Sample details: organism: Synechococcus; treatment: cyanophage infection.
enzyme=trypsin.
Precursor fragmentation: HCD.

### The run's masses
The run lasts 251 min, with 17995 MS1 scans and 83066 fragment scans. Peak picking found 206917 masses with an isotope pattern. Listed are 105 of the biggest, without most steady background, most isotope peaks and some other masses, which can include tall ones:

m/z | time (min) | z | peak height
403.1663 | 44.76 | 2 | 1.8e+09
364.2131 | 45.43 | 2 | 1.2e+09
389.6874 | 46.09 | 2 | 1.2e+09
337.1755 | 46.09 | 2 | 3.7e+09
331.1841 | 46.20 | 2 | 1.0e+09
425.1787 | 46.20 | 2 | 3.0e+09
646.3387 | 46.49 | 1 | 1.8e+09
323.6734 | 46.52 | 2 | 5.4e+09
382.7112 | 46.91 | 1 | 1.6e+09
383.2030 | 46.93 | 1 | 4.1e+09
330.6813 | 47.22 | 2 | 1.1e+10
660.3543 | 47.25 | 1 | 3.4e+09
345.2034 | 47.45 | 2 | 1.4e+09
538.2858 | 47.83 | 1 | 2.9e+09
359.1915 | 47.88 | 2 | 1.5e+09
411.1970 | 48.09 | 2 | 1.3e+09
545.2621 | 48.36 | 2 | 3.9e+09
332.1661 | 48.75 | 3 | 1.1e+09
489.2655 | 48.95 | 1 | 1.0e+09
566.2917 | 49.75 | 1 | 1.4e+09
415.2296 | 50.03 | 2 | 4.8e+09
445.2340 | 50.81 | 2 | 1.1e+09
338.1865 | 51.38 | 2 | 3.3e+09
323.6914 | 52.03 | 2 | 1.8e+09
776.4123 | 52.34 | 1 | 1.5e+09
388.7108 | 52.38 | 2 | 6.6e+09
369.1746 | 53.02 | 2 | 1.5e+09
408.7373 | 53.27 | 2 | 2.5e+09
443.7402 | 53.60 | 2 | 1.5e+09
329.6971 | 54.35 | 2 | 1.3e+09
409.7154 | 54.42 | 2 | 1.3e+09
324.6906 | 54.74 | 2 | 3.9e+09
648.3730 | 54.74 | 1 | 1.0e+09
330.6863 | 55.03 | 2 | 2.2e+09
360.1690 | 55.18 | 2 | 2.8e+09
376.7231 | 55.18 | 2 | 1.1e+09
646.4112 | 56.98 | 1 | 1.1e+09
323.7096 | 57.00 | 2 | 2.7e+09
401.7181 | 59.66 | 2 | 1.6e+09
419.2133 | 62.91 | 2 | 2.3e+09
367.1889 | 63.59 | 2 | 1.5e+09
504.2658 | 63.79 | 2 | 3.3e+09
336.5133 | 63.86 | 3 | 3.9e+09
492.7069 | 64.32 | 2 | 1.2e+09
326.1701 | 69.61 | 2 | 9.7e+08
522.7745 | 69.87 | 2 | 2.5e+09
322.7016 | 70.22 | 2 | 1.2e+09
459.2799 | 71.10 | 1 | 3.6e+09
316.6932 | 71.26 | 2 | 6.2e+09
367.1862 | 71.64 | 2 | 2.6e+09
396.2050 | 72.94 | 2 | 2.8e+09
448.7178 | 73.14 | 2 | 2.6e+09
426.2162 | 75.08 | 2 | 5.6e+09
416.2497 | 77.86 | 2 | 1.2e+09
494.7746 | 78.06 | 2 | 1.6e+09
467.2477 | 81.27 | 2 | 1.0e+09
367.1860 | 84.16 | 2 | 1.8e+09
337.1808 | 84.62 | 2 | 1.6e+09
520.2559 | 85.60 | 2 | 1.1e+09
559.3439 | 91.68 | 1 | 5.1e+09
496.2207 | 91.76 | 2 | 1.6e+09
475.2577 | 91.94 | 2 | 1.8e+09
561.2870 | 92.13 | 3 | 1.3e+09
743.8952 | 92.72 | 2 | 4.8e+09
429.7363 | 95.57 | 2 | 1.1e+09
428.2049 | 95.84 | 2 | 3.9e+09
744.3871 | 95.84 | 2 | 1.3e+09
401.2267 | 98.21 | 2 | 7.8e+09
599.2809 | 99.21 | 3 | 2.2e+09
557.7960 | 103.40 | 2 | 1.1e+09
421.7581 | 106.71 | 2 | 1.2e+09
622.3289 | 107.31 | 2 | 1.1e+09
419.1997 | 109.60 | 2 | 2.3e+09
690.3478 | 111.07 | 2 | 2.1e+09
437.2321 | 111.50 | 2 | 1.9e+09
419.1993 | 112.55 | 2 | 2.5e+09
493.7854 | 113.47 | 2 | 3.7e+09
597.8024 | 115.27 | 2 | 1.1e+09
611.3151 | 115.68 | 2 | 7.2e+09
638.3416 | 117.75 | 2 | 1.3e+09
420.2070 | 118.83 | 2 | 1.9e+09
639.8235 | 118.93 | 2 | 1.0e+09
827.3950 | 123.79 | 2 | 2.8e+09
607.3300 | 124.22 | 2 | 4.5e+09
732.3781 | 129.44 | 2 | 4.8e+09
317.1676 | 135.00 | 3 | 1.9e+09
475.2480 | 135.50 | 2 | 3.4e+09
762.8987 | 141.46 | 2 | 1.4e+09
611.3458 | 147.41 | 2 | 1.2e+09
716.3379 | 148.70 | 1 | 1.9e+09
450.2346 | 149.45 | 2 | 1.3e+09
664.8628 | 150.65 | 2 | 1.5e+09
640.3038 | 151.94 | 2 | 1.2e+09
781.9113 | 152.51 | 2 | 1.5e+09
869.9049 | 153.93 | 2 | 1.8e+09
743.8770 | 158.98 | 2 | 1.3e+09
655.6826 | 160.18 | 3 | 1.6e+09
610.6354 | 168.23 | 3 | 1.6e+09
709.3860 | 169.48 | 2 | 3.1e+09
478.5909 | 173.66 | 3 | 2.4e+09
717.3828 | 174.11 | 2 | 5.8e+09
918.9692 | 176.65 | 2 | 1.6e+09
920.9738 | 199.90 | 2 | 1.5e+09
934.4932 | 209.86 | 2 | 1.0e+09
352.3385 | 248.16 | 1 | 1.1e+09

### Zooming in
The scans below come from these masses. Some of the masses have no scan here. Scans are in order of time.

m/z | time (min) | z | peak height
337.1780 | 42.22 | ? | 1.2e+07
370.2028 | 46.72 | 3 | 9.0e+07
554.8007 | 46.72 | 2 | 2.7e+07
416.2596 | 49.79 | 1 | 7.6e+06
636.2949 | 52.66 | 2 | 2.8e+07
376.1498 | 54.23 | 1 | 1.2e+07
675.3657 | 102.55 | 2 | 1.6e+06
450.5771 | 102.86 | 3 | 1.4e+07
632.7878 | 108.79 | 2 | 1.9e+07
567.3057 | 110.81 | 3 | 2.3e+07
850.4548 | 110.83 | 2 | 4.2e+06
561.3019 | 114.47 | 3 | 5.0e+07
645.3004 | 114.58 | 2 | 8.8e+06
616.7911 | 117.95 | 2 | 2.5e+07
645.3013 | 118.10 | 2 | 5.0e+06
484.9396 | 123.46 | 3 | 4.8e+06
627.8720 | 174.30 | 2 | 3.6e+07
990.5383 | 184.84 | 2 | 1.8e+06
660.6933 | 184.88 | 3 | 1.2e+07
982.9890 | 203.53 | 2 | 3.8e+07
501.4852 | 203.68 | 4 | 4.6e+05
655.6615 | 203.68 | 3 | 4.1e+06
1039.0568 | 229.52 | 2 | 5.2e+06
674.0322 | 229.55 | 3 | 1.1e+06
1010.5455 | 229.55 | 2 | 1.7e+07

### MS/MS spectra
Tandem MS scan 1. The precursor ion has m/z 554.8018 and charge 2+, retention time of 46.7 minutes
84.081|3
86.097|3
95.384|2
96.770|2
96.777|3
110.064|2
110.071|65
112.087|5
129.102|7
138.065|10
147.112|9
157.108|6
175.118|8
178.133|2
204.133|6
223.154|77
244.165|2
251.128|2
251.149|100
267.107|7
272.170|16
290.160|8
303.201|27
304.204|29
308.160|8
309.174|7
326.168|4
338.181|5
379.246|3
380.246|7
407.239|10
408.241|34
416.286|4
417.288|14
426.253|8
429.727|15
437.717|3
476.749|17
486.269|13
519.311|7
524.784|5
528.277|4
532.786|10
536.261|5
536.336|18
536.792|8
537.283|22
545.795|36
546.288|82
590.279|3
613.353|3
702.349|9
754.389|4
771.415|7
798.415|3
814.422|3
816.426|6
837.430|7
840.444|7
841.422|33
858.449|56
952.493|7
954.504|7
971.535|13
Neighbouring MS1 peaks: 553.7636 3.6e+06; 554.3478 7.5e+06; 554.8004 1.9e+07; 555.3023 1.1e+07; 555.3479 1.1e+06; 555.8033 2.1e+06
Fragment ions: imm L/I (86.097), imm H (110.071), imm R-NH3 (112.087), y1-H2O (157.108), y1 (175.118), a2 (223.154), b2 (251.149), y2 (272.170), b3 (338.181), y8++ (429.727), y9++ (486.269), prec-H2O++ (545.795), prec-NH3++ (546.288), y5 (613.353), y7-NH3 (754.389), y7 (771.415), b8 (837.430), y8-H2O (840.444), y8-NH3 (841.422), y8 (858.449), y9-NH3 (954.504), y9 (971.535)
Peptide: HLSGTANRPR
Confidence: 0.99

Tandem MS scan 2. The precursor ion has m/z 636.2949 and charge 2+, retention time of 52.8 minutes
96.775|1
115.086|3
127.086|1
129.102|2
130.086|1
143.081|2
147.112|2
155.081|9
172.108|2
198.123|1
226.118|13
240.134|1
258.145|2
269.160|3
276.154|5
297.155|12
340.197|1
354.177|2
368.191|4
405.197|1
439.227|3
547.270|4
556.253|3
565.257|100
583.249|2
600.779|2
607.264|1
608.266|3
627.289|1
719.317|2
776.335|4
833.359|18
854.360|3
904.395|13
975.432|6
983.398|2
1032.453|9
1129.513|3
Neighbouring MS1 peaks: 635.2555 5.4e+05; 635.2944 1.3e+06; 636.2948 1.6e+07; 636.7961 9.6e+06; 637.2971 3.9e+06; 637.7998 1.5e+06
Fragment ions: a2 (115.086), internal PG-CO (127.086), y1-H2O (129.102), y1-NH3 (130.086), b2 (143.081), y1 (147.112), internal PG (155.081), internal APG (226.118), b3 (240.134), y2-H2O (258.145), a4 (269.160), y2 (276.154), b4 (297.155), a5 (340.197), internal PGAAG (354.177), b5 (368.191), y3 (405.197), b6 (439.227), y5 (547.270), y13-H2O++ (556.253), y13++ (565.257), y14++ (600.779), prec-H2O++ (627.289), y7 (719.317), y8 (776.335), y9 (833.359), y10 (904.395), y11 (975.432), y12 (1032.453), y13 (1129.513)
Peptide: AAPGAAGGGDAAEEK
Confidence: 0.99

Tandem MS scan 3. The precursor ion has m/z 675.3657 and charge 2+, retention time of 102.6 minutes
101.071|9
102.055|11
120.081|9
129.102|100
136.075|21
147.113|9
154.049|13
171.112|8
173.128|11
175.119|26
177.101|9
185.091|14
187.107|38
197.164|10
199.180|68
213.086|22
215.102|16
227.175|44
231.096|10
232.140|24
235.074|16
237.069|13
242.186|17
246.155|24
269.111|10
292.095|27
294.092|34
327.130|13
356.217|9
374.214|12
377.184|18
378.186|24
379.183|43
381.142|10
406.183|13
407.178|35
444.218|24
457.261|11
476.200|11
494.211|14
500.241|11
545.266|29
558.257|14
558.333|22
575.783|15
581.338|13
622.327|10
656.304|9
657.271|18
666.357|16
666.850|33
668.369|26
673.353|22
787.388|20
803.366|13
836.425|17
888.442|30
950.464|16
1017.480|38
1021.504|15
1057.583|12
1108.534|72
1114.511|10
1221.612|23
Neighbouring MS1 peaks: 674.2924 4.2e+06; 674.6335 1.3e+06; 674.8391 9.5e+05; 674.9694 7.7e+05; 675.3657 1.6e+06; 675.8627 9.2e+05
Fragment ions: imm Q (101.071), imm Y (136.075), y1 (175.119), b2 (242.186), y3 (374.214), y5 (558.333), prec-H2O++ (666.357), prec-NH3++ (666.850), y6 (673.353), y7 (836.425), y8 (950.464), y9 (1021.504), y10 (1108.534), y11 (1221.612)
Peptide: KLSANYDAIAQR
Confidence: 0.90

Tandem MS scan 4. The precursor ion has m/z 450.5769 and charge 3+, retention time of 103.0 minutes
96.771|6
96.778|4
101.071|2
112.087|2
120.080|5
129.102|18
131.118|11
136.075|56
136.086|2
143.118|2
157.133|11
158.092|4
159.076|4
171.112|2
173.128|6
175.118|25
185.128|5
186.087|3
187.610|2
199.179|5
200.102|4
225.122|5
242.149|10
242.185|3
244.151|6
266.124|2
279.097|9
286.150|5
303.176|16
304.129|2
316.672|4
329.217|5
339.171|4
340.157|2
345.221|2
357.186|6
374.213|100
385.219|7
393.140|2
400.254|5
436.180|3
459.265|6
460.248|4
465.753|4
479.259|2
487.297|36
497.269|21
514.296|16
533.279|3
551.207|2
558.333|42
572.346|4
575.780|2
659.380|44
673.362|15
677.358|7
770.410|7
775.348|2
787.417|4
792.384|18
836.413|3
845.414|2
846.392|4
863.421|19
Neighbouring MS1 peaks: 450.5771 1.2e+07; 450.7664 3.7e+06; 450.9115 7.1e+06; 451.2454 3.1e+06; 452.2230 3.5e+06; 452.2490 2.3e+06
The same neutral mass as scan 3, in a different charge state and at about the same time. Shared peaks include scan 3's b2, y1, y3, y5 and y6.
Fragment ions: imm Q (101.071), imm R-NH3 (112.087), imm Y (136.075), internal AI-CO (157.133), y1-NH3 (158.092), internal SA (159.076), y1 (175.118), internal AI (185.128), internal AN (186.087), y3++ (187.610), internal AQ (200.102), b2 (242.185), y4++ (244.151), internal YD (279.097), y2-NH3 (286.150), y2 (303.176), b3 (329.217), y3-NH3 (357.186), y3 (374.213), internal NYD (393.140), b4 (400.254), internal SANY (436.180), y4 (487.297), b5-NH3 (497.269), b5 (514.296), y5 (558.333), y6 (673.362), b6 (677.358), b7 (792.384), b8-H2O (845.414), b8-NH3 (846.392), b8 (863.421)
Peptide: KLSANYDAIAQR
Confidence: 0.99

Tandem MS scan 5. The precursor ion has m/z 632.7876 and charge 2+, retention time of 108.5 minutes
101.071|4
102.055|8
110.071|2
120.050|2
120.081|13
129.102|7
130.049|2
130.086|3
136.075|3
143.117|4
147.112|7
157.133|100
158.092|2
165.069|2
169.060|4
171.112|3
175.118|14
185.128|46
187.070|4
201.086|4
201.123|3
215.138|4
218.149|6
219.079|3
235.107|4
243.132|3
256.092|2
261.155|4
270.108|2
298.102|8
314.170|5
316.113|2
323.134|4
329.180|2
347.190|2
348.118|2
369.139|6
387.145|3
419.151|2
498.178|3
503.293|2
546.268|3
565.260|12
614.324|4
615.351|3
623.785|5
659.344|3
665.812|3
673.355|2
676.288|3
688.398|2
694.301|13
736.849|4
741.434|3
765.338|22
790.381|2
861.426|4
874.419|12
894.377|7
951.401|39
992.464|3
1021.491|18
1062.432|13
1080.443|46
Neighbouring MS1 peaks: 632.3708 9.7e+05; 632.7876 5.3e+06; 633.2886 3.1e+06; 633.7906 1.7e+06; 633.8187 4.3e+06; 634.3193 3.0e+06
Fragment ions: imm E (102.055), y1-H2O (129.102), y1-NH3 (130.086), y1 (147.112), a2 (157.133), internal EG-H2O (169.060), b2 (185.128), internal EG (187.070), internal EA (201.086), y2-NH3 (201.123), internal IE-CO (215.138), y2 (218.149), internal IE (243.132), internal EGE-H2O (298.102), b3 (314.170), internal EGE (316.113), y3-H2O (329.180), y3 (347.190), internal EW(+31.99) (348.118), y4 (565.260), prec-H2O++ (623.785), y5-H2O (676.288), y5 (694.301), y6 (765.338), y7 (894.377), y8 (951.401), y9-H2O (1062.432), y9 (1080.443)
Peptide: AIEGEAEW(+31.99)EAK
Confidence: 0.45
Other candidates: ALEGEAEW(+31.99)EAK (0.45)

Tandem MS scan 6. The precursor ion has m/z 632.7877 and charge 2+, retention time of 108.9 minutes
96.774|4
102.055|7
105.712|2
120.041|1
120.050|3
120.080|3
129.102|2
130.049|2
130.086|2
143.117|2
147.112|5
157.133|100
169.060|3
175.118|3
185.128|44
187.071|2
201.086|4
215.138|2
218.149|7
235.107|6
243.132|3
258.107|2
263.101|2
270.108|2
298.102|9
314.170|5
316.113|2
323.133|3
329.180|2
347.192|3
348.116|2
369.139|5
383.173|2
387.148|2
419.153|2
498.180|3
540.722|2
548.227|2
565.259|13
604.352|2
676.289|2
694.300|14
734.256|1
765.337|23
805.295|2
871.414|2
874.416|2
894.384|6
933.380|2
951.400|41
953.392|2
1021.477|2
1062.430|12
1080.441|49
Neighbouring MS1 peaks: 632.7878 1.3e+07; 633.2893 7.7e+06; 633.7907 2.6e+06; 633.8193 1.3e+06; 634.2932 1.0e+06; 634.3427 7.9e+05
Fragment ions: imm E (102.055), y1-H2O (129.102), y1-NH3 (130.086), y1 (147.112), a2 (157.133), internal EG-H2O (169.060), b2 (185.128), internal EG (187.071), internal EA (201.086), internal IE-CO (215.138), y2 (218.149), internal IE (243.132), internal GEA (258.107), internal EGE-H2O (298.102), b3 (314.170), internal EGE (316.113), y3-H2O (329.180), y3 (347.192), internal EW(+31.99) (348.116), y6++ (383.173), internal EGEA (387.148), internal AEW(+31.99) (419.153), y9++ (540.722), y4-NH3 (548.227), y4 (565.259), y5-H2O (676.289), y5 (694.300), y6 (765.337), y7 (894.384), y8 (951.400), y9-H2O (1062.430), y9 (1080.441)
Peptide: AIEGEAEW(+31.99)EAK
Confidence: 0.45
Other candidates: ALEGEAEW(+31.99)EAK (0.45)

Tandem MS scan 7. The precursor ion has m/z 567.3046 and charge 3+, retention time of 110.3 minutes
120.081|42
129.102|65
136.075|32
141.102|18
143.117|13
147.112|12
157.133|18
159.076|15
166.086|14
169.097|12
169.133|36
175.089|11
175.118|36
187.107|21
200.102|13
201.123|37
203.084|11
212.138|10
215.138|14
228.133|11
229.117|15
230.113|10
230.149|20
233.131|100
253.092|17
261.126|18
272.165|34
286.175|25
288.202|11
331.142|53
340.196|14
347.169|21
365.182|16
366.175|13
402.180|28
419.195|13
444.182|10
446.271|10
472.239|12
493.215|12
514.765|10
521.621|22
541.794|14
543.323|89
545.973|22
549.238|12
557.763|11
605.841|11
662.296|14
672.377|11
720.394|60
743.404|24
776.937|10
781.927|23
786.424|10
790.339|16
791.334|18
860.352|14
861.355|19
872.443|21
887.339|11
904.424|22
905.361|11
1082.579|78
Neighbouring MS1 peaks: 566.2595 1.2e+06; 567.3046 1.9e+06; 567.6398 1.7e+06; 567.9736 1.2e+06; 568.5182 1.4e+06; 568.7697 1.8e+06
Fragment ions: y1 (175.118), internal GAT (230.113), a2 (233.131), b2 (261.126), y5++ (272.165), y2 (288.202), y4 (446.271), y10++ (541.794), y5 (543.323), prec-CH4SO+++ (545.973), y11++ (605.841), y14++ (720.394), y7 (743.404), y15++ (776.937), y8 (872.443), y10 (1082.579)
Peptide: M(+15.99)IGATKPLEAEPGTIR
Confidence: 0.99

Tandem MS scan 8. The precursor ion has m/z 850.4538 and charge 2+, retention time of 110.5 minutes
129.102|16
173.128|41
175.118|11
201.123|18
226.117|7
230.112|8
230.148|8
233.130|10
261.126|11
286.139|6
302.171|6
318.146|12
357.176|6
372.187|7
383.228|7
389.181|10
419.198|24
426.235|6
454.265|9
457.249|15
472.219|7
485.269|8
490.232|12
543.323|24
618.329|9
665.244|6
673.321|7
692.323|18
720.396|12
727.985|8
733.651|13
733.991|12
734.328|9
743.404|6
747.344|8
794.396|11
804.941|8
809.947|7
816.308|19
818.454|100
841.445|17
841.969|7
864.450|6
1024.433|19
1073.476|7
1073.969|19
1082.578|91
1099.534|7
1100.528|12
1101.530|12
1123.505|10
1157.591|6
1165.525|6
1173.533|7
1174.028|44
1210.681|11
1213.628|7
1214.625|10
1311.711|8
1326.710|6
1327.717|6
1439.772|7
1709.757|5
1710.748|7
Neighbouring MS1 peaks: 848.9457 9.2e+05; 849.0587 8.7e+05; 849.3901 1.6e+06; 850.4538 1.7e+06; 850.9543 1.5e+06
The same neutral mass as scan 7, in a different charge state and at about the same time. Recurring here: scan 7's b2, y1, y5, y7, y10 and y14++.
Fragment ions: y1 (175.118), internal GAT (230.112), a2 (233.130), b2 (261.126), b3 (318.146), b4 (389.181), b5-CH4SO (426.235), b5-H2O (472.219), b5 (490.232), y5 (543.323), b6 (618.329), y14++ (720.396), y7 (743.404), prec-CH4SO++ (818.454), prec-H2O++ (841.445), y10 (1082.578), b11 (1157.591), y11 (1210.681), y12 (1311.711), y14 (1439.772)
Peptide: M(+15.99)IGATKPLEAEPGTIR
Confidence: 0.99

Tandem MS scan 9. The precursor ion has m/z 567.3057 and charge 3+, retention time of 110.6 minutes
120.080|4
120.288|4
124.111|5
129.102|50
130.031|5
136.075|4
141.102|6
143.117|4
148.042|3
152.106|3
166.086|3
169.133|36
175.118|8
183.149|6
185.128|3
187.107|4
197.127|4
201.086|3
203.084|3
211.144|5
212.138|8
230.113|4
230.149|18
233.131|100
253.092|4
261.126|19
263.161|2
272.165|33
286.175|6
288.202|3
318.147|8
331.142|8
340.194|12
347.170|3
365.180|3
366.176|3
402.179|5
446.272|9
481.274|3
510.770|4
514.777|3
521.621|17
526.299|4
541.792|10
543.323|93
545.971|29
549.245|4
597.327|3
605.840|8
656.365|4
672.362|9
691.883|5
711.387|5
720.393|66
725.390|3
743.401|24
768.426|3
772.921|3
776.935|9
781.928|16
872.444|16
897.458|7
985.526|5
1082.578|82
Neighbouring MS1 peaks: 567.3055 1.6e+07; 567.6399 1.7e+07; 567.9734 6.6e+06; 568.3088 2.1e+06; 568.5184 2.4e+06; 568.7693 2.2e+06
Same neutral mass as scan 8, in a different charge state and at about the same time. Shared peaks include that scan's b2, b3, y1, y5, y7, y10 and y14++.
Fragment ions: y1 (175.118), internal PL-CO (183.149), b2-CH4SO (197.127), internal EA (201.086), internal PL (211.144), internal TK-H2O (212.138), internal GAT (230.113), internal TK (230.149), a2 (233.131), b2 (261.126), y5-H2O++ (263.161), y5++ (272.165), y2 (288.202), b3 (318.147), y4 (446.272), b10++ (514.777), y5-NH3 (526.299), y10++ (541.792), y5 (543.323), prec-CH4SO+++ (545.971), y11-NH3++ (597.327), y11++ (605.840), y12++ (656.365), y6 (672.362), y13++ (691.883), y14-H2O++ (711.387), y14++ (720.393), y7-H2O (725.390), y7 (743.401), y15-NH3++ (768.426), y15++ (776.935), y8 (872.444), y9 (985.526), y10 (1082.578)
Peptide: M(+15.99)IGATKPLEAEPGTIR
Confidence: 0.99

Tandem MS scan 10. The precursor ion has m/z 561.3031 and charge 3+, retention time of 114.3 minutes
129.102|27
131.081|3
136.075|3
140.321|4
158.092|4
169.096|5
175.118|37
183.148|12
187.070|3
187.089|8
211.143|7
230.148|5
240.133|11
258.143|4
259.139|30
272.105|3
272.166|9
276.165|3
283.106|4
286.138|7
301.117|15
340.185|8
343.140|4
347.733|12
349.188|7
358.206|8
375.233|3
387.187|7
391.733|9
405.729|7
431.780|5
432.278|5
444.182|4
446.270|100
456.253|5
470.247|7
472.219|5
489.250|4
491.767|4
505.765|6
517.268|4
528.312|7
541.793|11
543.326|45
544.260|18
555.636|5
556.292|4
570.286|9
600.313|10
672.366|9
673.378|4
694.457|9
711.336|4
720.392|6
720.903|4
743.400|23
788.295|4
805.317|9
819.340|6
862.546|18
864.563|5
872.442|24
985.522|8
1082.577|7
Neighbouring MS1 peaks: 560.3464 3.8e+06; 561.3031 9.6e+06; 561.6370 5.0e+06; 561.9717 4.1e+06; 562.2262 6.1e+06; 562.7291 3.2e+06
Relative to scan 7, this peptide measures about 18.00 Da lighter. The peaks in common include scan 7's y1, y4, y5, y5++, y7, y8, y10 and y10++.
Fragment ions: y1-NH3 (158.092), y1 (175.118), internal PL-CO (183.148), internal PL (211.143), y5++ (272.166), b7-H2O++ (340.185), b7++ (349.188), b8++ (405.729), y4 (446.270), b9++ (470.247), b5 (472.219), b10++ (505.765), y10++ (541.793), y5 (543.326), b11++ (570.286), b6 (600.313), y6 (672.366), y7 (743.400), y8 (872.442), y9 (985.522), y10 (1082.577)
Peptide: M(+15.99)IGAT(-18.01)KPLEAEPGTIR
Confidence: 0.65
Other candidates: none of these (0.35)

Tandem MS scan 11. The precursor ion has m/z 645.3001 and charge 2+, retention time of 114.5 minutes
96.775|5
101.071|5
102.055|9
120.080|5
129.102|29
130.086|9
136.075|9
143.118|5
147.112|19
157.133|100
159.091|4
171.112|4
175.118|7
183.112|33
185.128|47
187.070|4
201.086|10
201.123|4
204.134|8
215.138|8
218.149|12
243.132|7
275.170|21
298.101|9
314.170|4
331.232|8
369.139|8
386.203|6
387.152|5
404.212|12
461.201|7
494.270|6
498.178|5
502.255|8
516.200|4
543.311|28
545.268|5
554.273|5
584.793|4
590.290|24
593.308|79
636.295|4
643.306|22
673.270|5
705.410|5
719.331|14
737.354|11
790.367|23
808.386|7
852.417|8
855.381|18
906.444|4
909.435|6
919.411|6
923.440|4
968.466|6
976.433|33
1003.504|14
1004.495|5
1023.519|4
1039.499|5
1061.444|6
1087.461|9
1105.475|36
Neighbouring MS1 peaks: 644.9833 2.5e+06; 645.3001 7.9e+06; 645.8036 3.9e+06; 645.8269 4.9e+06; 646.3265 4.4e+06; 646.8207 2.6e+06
Fragment ions: imm E (102.055), y1-H2O (129.102), y1-NH3 (130.086), y1 (147.112), a2 (157.133), imm W (159.091), b2 (185.128), internal EG (187.070), internal EA (201.086), y2-NH3 (201.123), internal IE-CO (215.138), y2 (218.149), internal IE (243.132), b3 (314.170), y3-H2O (386.203), internal EGEA (387.152), y3 (404.212), y4 (590.290), prec-H2O++ (636.295), y5 (719.331), y6 (790.367), y7 (919.411), y8 (976.433), y9-H2O (1087.461), y9 (1105.475)
Peptide: AIEGEAEWE(+57.02)AK
Confidence: 0.35
Other candidates: ALEGEAEWE(+57.02)AK (0.35); none of these (0.30)

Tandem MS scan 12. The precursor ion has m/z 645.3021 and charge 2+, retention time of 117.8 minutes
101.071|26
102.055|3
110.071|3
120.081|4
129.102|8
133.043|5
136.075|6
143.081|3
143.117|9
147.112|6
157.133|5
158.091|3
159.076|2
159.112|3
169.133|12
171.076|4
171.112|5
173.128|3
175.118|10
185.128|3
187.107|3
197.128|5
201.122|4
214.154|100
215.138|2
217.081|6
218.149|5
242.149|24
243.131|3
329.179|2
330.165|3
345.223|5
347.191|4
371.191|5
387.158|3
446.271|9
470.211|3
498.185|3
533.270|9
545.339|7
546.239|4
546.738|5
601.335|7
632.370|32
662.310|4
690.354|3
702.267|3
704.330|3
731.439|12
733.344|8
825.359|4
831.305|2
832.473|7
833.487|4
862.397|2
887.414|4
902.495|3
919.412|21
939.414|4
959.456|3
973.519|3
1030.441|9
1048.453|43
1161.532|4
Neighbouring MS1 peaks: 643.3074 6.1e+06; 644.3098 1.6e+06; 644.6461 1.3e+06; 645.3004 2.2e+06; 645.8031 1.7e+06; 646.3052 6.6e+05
Fragment ions: a1 (101.071), imm E (102.055), y1-H2O (129.102), y1 (147.112), y2-NH3 (201.122), a2 (214.154), internal IE-CO (215.138), y2 (218.149), b2 (242.149), internal IE (243.131), y3-H2O (329.179), y3-NH3 (330.165), y3 (347.191), b3 (371.191), y4 (533.270), y5 (662.310), y6 (733.344), y7 (862.397), y8 (919.412), y9-H2O (1030.441), y9 (1048.453), y10 (1161.532)
Peptide: (+57.02)-AIEGEAEWEAK
Confidence: 0.45
Other candidates: (+57.02)-ALEGEAEWEAK (0.45); none of these (0.10)

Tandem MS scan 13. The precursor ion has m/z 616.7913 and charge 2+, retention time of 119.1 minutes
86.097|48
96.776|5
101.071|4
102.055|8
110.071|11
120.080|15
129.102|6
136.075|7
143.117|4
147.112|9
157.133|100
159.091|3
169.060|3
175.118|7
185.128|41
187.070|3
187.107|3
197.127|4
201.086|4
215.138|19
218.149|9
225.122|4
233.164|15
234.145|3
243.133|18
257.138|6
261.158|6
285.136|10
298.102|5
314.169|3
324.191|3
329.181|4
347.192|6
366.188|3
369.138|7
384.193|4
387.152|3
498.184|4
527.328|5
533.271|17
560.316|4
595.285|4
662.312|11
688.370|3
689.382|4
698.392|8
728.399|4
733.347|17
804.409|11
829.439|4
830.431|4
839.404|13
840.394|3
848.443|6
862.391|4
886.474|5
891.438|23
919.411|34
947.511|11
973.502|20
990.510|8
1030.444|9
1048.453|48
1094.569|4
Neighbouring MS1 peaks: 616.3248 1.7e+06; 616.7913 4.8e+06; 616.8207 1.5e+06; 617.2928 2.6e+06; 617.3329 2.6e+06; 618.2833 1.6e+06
Fragment ions: imm L/I (86.097), imm E (102.055), y1-H2O (129.102), y1 (147.112), a2 (157.133), imm W (159.091), internal EG-H2O (169.060), b2 (185.128), internal EG (187.070), internal EA (201.086), internal IE-CO (215.138), y2 (218.149), internal IE-H2O (225.122), internal IE (243.133), b3 (314.169), y3-H2O (329.181), y3 (347.192), internal EGEA (387.152), y4 (533.271), y5 (662.312), y6 (733.347), y7 (862.391), y8 (919.411), y9-H2O (1030.444), y9 (1048.453)
Peptide: AIEGEAEWEAK
Confidence: 0.50
Other candidates: ALEGEAEWEAK (0.50)

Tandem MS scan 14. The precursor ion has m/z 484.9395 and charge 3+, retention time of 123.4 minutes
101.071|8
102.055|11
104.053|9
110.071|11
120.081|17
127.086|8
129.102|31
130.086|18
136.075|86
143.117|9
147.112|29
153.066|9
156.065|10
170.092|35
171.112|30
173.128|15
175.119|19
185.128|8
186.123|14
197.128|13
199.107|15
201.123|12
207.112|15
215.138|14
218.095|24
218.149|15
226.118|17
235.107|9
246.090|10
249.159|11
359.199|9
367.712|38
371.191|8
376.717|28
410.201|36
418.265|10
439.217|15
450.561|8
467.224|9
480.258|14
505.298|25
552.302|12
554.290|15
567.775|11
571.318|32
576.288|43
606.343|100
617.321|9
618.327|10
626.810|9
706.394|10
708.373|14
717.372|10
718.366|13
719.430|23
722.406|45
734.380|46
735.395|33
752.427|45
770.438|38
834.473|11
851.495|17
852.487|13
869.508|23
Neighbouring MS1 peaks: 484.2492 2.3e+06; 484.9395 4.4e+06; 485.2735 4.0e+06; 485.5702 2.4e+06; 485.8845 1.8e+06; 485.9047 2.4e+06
Fragment ions: y1-H2O (129.102), y1-NH3 (130.086), imm Y (136.075), y1 (147.112), y2-NH3 (201.123), y2 (218.149), b2-NH3 (226.118), y4 (418.265), y5 (505.298), b6-NH3 (554.290), b6 (571.318), y6 (606.343), b12++ (618.327), y7 (719.430), b7 (734.380)
Peptide: GK(+57.02)ISGAYITSSLAK
Confidence: 0.35
Other candidates: (+57.02)-GKISGAYITSSLAK (0.20); none of these (0.45)

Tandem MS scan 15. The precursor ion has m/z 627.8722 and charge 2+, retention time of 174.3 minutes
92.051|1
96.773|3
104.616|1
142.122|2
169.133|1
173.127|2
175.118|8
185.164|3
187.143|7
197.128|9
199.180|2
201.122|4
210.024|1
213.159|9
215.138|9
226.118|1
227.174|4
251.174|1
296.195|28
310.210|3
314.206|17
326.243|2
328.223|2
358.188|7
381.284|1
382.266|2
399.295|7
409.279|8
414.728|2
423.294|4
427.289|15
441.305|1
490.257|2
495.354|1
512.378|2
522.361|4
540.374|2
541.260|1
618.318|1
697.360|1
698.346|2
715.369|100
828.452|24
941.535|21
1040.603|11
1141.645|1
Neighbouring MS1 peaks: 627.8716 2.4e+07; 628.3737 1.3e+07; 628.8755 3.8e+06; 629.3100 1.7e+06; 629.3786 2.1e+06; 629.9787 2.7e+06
Fragment ions: internal TV-CO (173.127), y1 (175.118), internal VL-CO (185.164), a2 (187.143), b2-H2O (197.128), internal LL-CO (199.180), internal TV (201.122), internal VL (213.159), b2 (215.138), internal PQ (226.118), internal LL (227.174), b3-H2O (296.195), b3 (314.206), internal VLL (326.243), y6++ (358.188), a4 (399.295), b4-H2O (409.279), y7++ (414.728), internal VLLP (423.294), b4 (427.289), y4 (490.257), a5 (512.378), b5-H2O (522.361), b5 (540.374), internal PQSLD (541.260), y5 (618.318), y6-H2O (697.360), y6-NH3 (698.346), y6 (715.369), y7 (828.452), y8 (941.535), y9 (1040.603), y10 (1141.645)
Peptide: LTVLLPQSLDR
Confidence: 0.95

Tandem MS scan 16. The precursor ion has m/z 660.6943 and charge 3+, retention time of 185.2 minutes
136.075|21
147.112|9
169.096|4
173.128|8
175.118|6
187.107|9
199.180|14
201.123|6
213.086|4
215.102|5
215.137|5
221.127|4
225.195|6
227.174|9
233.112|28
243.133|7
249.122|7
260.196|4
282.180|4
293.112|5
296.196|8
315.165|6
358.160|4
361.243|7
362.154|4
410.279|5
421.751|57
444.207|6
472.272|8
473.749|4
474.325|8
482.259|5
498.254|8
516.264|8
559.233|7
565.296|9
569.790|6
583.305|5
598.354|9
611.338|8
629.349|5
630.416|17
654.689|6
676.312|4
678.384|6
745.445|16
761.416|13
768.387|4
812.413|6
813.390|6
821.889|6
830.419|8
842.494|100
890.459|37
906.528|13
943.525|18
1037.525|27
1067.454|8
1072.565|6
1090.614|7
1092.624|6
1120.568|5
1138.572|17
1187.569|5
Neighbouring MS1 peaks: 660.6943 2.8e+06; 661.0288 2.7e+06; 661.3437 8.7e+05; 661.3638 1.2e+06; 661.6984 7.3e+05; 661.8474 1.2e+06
Fragment ions: imm Y (136.075), y1 (147.112), internal PA (169.096), internal LS-CO (173.128), internal LS (201.123), internal PD (213.086), internal LT (215.137), internal FT-CO (221.127), internal FT (249.122), y2 (260.196), internal PAL (282.180), internal YE (293.112), y3 (361.243), b4 (410.279), y8++ (421.751), y9++ (472.272), y4 (474.325), internal PDGVL (482.259), b10++ (569.790), internal PDGVLT (583.305), b6 (598.354), y6 (630.416), prec-H2O+++ (654.689), y7 (745.445), b7 (761.416), y8 (842.494), b8 (890.459), b9 (1037.525), y10 (1090.614), b10-H2O (1120.568), b10 (1138.572)
Peptide: KPALSTYEFTPDGVLTIK
Confidence: 0.99

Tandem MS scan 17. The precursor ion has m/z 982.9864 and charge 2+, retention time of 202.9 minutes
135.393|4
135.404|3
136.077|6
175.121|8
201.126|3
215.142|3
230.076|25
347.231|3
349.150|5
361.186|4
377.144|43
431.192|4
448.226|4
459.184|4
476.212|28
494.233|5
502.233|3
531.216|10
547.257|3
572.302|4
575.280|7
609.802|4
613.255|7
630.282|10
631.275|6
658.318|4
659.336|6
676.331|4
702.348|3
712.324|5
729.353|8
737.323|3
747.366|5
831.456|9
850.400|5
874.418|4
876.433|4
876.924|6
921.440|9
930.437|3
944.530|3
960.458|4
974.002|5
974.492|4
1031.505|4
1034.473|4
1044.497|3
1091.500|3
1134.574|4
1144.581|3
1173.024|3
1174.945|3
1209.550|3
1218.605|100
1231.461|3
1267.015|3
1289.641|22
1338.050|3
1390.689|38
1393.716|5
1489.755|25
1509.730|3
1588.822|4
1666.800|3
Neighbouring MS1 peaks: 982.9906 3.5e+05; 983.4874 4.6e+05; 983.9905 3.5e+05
Fragment ions: b2 (230.076), a3 (349.150), internal NFV (361.186), b3 (377.144), b4-NH3 (459.184), b4 (476.212), y4 (494.233), b5 (575.280), y11++ (609.802), b6-H2O (658.318), b6 (676.331), b7-H2O (729.353), y6 (737.323), b7 (747.366), y7 (850.400), y8 (921.440), y11 (1218.605), y12 (1289.641), y13 (1390.689), y14 (1489.755), y15 (1588.822)
Peptide: DNFVVTAPSIALNEGFDR
Confidence: 0.99

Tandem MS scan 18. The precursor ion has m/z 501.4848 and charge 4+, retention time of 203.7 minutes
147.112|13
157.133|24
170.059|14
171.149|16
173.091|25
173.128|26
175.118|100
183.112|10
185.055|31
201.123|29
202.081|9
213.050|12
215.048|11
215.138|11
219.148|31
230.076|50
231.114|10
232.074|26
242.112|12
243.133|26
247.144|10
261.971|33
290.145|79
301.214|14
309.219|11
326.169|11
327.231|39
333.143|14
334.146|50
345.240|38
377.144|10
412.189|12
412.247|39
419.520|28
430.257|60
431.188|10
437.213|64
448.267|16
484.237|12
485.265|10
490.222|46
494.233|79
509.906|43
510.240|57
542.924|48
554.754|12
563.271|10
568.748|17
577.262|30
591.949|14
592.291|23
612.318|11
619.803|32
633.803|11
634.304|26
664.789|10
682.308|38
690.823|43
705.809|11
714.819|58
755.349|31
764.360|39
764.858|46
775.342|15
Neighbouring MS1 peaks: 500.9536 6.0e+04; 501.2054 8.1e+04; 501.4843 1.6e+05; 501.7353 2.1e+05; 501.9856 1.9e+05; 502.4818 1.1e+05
Fragment ions: y1 (175.118), a2 (202.081), b2-NH3 (213.050), b2 (230.076), y2 (290.145), b3 (377.144), y3 (437.213), y4 (494.233), y13++ (714.819), y14-H2O++ (755.349), y14++ (764.360), y14++ isotope (764.858)
Peptide: DNFVVTAPSIALNEGFDR, carrying a calcium ion in place of two protons (+37.947 Da) at an undetermined site
Confidence: 0.40
Other candidates: none of these (0.60)

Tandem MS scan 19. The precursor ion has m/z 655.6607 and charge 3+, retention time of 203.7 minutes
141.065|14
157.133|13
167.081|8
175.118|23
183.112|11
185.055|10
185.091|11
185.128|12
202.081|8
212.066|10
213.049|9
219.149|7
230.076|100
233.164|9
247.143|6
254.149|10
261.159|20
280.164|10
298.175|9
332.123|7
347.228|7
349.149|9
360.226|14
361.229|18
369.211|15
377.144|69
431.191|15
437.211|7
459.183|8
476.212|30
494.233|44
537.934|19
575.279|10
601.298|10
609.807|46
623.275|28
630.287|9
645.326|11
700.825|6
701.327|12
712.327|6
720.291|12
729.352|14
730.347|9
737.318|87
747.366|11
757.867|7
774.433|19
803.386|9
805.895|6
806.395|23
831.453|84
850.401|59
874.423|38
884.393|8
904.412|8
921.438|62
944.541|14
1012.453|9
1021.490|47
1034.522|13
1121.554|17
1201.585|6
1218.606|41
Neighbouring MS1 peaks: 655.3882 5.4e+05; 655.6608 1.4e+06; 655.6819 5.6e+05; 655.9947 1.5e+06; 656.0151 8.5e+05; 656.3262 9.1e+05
Same neutral mass as scan 17, in a different charge state. Recurring here: scan 17's b5, b7, y4, y6, y7, y8, y11 and y11++.
Fragment ions: internal IA-CO (157.133), internal PS-H2O (167.081), y1 (175.118), internal PS (185.091), internal IA (185.128), a2 (202.081), b2-H2O (212.066), b2-NH3 (213.049), internal FV-CO (219.149), b2 (230.076), internal FV (247.143), internal PSI-H2O (280.164), internal PSI (298.175), a3 (349.149), internal VTAP (369.211), b3 (377.144), y3 (437.211), b4-NH3 (459.183), b4 (476.212), y4 (494.233), b5 (575.279), y11-NH3++ (601.298), y11++ (609.807), y5 (623.275), y12++ (645.326), y6-NH3 (720.291), b7-H2O (729.352), y6 (737.318), b7 (747.366), y7 (850.401), y8-NH3 (904.412), y8 (921.438), y9 (1034.522), y10 (1121.554), y11-NH3 (1201.585), y11 (1218.606)
Peptide: DNFVVTAPSIALNEGFDR
Confidence: 0.99

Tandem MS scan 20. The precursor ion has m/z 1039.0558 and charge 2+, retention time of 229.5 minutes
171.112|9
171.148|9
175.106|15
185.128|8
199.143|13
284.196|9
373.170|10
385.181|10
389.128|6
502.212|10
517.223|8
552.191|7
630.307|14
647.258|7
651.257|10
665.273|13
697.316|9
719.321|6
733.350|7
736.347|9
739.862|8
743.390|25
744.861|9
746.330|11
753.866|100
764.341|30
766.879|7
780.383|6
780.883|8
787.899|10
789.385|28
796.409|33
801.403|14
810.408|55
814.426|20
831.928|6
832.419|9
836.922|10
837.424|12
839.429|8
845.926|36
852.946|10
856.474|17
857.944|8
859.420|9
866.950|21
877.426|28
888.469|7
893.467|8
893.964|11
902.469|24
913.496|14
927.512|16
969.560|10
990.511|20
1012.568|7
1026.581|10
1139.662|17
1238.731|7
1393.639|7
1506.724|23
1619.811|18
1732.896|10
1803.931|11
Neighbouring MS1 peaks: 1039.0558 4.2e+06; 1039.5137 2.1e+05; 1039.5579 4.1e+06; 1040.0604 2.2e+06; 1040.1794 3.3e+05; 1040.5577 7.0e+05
Fragment ions: b2 (171.112), internal VV-CO (171.148), y2 (175.106), internal LA (185.128), internal VV (199.143), internal LAV (284.196), b4 (373.170), internal GSDE (389.128), b5 (502.212), internal SEK(+57.02)D (517.223), b6 (665.273), a7 (736.347), b13-H2O++ (744.861), b7-H2O (746.330), b13++ (753.866), b7 (764.341), b14-H2O++ (801.403), b14++ (810.408), b15-H2O++ (857.944), b8-H2O (859.420), b15++ (866.950), b8 (877.426), b16-H2O++ (893.467), b16-NH3++ (893.964), b16++ (902.469), b9 (990.511), b13 (1506.724), b14 (1619.811), b15 (1732.896), b16 (1803.931)
Peptide: LGSDEYVLLSEK(+57.02)DILAVVG
Confidence: 0.50
Other candidates: LGSDEYVLLSE(+57.02)KDILAVVG (0.15); LGSDEYVLLSEKD(+57.02)ILAVVG (0.10); none of these (0.25)

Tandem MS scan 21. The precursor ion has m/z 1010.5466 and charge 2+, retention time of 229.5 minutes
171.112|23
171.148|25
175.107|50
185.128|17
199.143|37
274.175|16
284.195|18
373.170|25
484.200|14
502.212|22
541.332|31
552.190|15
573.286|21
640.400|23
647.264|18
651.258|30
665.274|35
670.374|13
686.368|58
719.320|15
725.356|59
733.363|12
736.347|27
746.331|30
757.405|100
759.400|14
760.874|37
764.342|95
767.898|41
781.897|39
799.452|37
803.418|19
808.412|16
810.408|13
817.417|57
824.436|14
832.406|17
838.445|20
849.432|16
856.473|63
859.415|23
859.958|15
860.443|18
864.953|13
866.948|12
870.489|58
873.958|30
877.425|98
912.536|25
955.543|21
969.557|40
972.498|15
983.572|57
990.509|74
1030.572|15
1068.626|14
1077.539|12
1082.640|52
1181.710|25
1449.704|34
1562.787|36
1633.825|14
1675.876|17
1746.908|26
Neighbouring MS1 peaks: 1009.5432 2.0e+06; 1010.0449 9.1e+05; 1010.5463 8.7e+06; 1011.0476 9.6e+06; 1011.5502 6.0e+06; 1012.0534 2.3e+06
Fragment ions: b2 (171.112), internal VV-CO (171.148), y2 (175.107), internal LA (185.128), internal VV (199.143), y3 (274.175), internal LAV (284.195), b4 (373.170), b5-H2O (484.200), b5 (502.212), b6-H2O (647.264), b6 (665.274), b13++ (725.356), a7 (736.347), b7-H2O (746.331), b7 (764.342), b14++ (781.897), b15++ (838.445), a8 (849.432), b8-H2O (859.415), b16-H2O++ (864.953), b16++ (873.958), b8 (877.425), b9-H2O (972.498), b9 (990.509), y10 (1030.572), b10 (1077.539), b13 (1449.704), b14 (1562.787), b15 (1675.876), b16 (1746.908)
Peptide: LGSDEYVLLSEKDILAVVG
Confidence: 0.99

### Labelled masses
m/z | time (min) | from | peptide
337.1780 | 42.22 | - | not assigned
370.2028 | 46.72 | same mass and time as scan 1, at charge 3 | HLSGTANRPR
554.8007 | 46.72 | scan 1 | HLSGTANRPR
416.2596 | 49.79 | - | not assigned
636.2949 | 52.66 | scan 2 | AAPGAAGGGDAAEEK
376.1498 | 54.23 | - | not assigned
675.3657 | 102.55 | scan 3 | KLSANYDAIAQR
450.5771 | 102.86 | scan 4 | KLSANYDAIAQR
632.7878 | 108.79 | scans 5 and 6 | AIEGEAEW(+31.99)EAK (I or L uncertain)
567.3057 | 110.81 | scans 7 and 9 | M(+15.99)IGATKPLEAEPGTIR
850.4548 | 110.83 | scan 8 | M(+15.99)IGATKPLEAEPGTIR
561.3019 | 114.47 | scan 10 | M(+15.99)IGAT(-18.01)KPLEAEPGTIR (uncertain)
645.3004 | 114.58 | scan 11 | AIEGEAEWE(+57.02)AK (only a guess)
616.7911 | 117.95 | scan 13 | AIEGEAEWEAK (I or L uncertain)
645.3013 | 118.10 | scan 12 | (+57.02)-AIEGEAEWEAK (I or L uncertain)
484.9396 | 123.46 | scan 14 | GK(+57.02)ISGAYITSSLAK (only a guess)
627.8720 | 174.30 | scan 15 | LTVLLPQSLDR
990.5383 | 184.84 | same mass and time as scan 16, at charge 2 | KPALSTYEFTPDGVLTIK
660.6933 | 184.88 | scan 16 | KPALSTYEFTPDGVLTIK
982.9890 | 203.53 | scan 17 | DNFVVTAPSIALNEGFDR
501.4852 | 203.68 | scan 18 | DNFVVTAPSIALNEGFDR and a calcium ion in place of two protons (+37.947 Da), position not fixed by the fragments (only a guess)
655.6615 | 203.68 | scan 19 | DNFVVTAPSIALNEGFDR
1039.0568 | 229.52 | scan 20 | LGSDEYVLLSEK(+57.02)DILAVVG (uncertain)
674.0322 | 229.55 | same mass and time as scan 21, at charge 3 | LGSDEYVLLSEKDILAVVG
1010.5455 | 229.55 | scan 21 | LGSDEYVLLSEKDILAVVG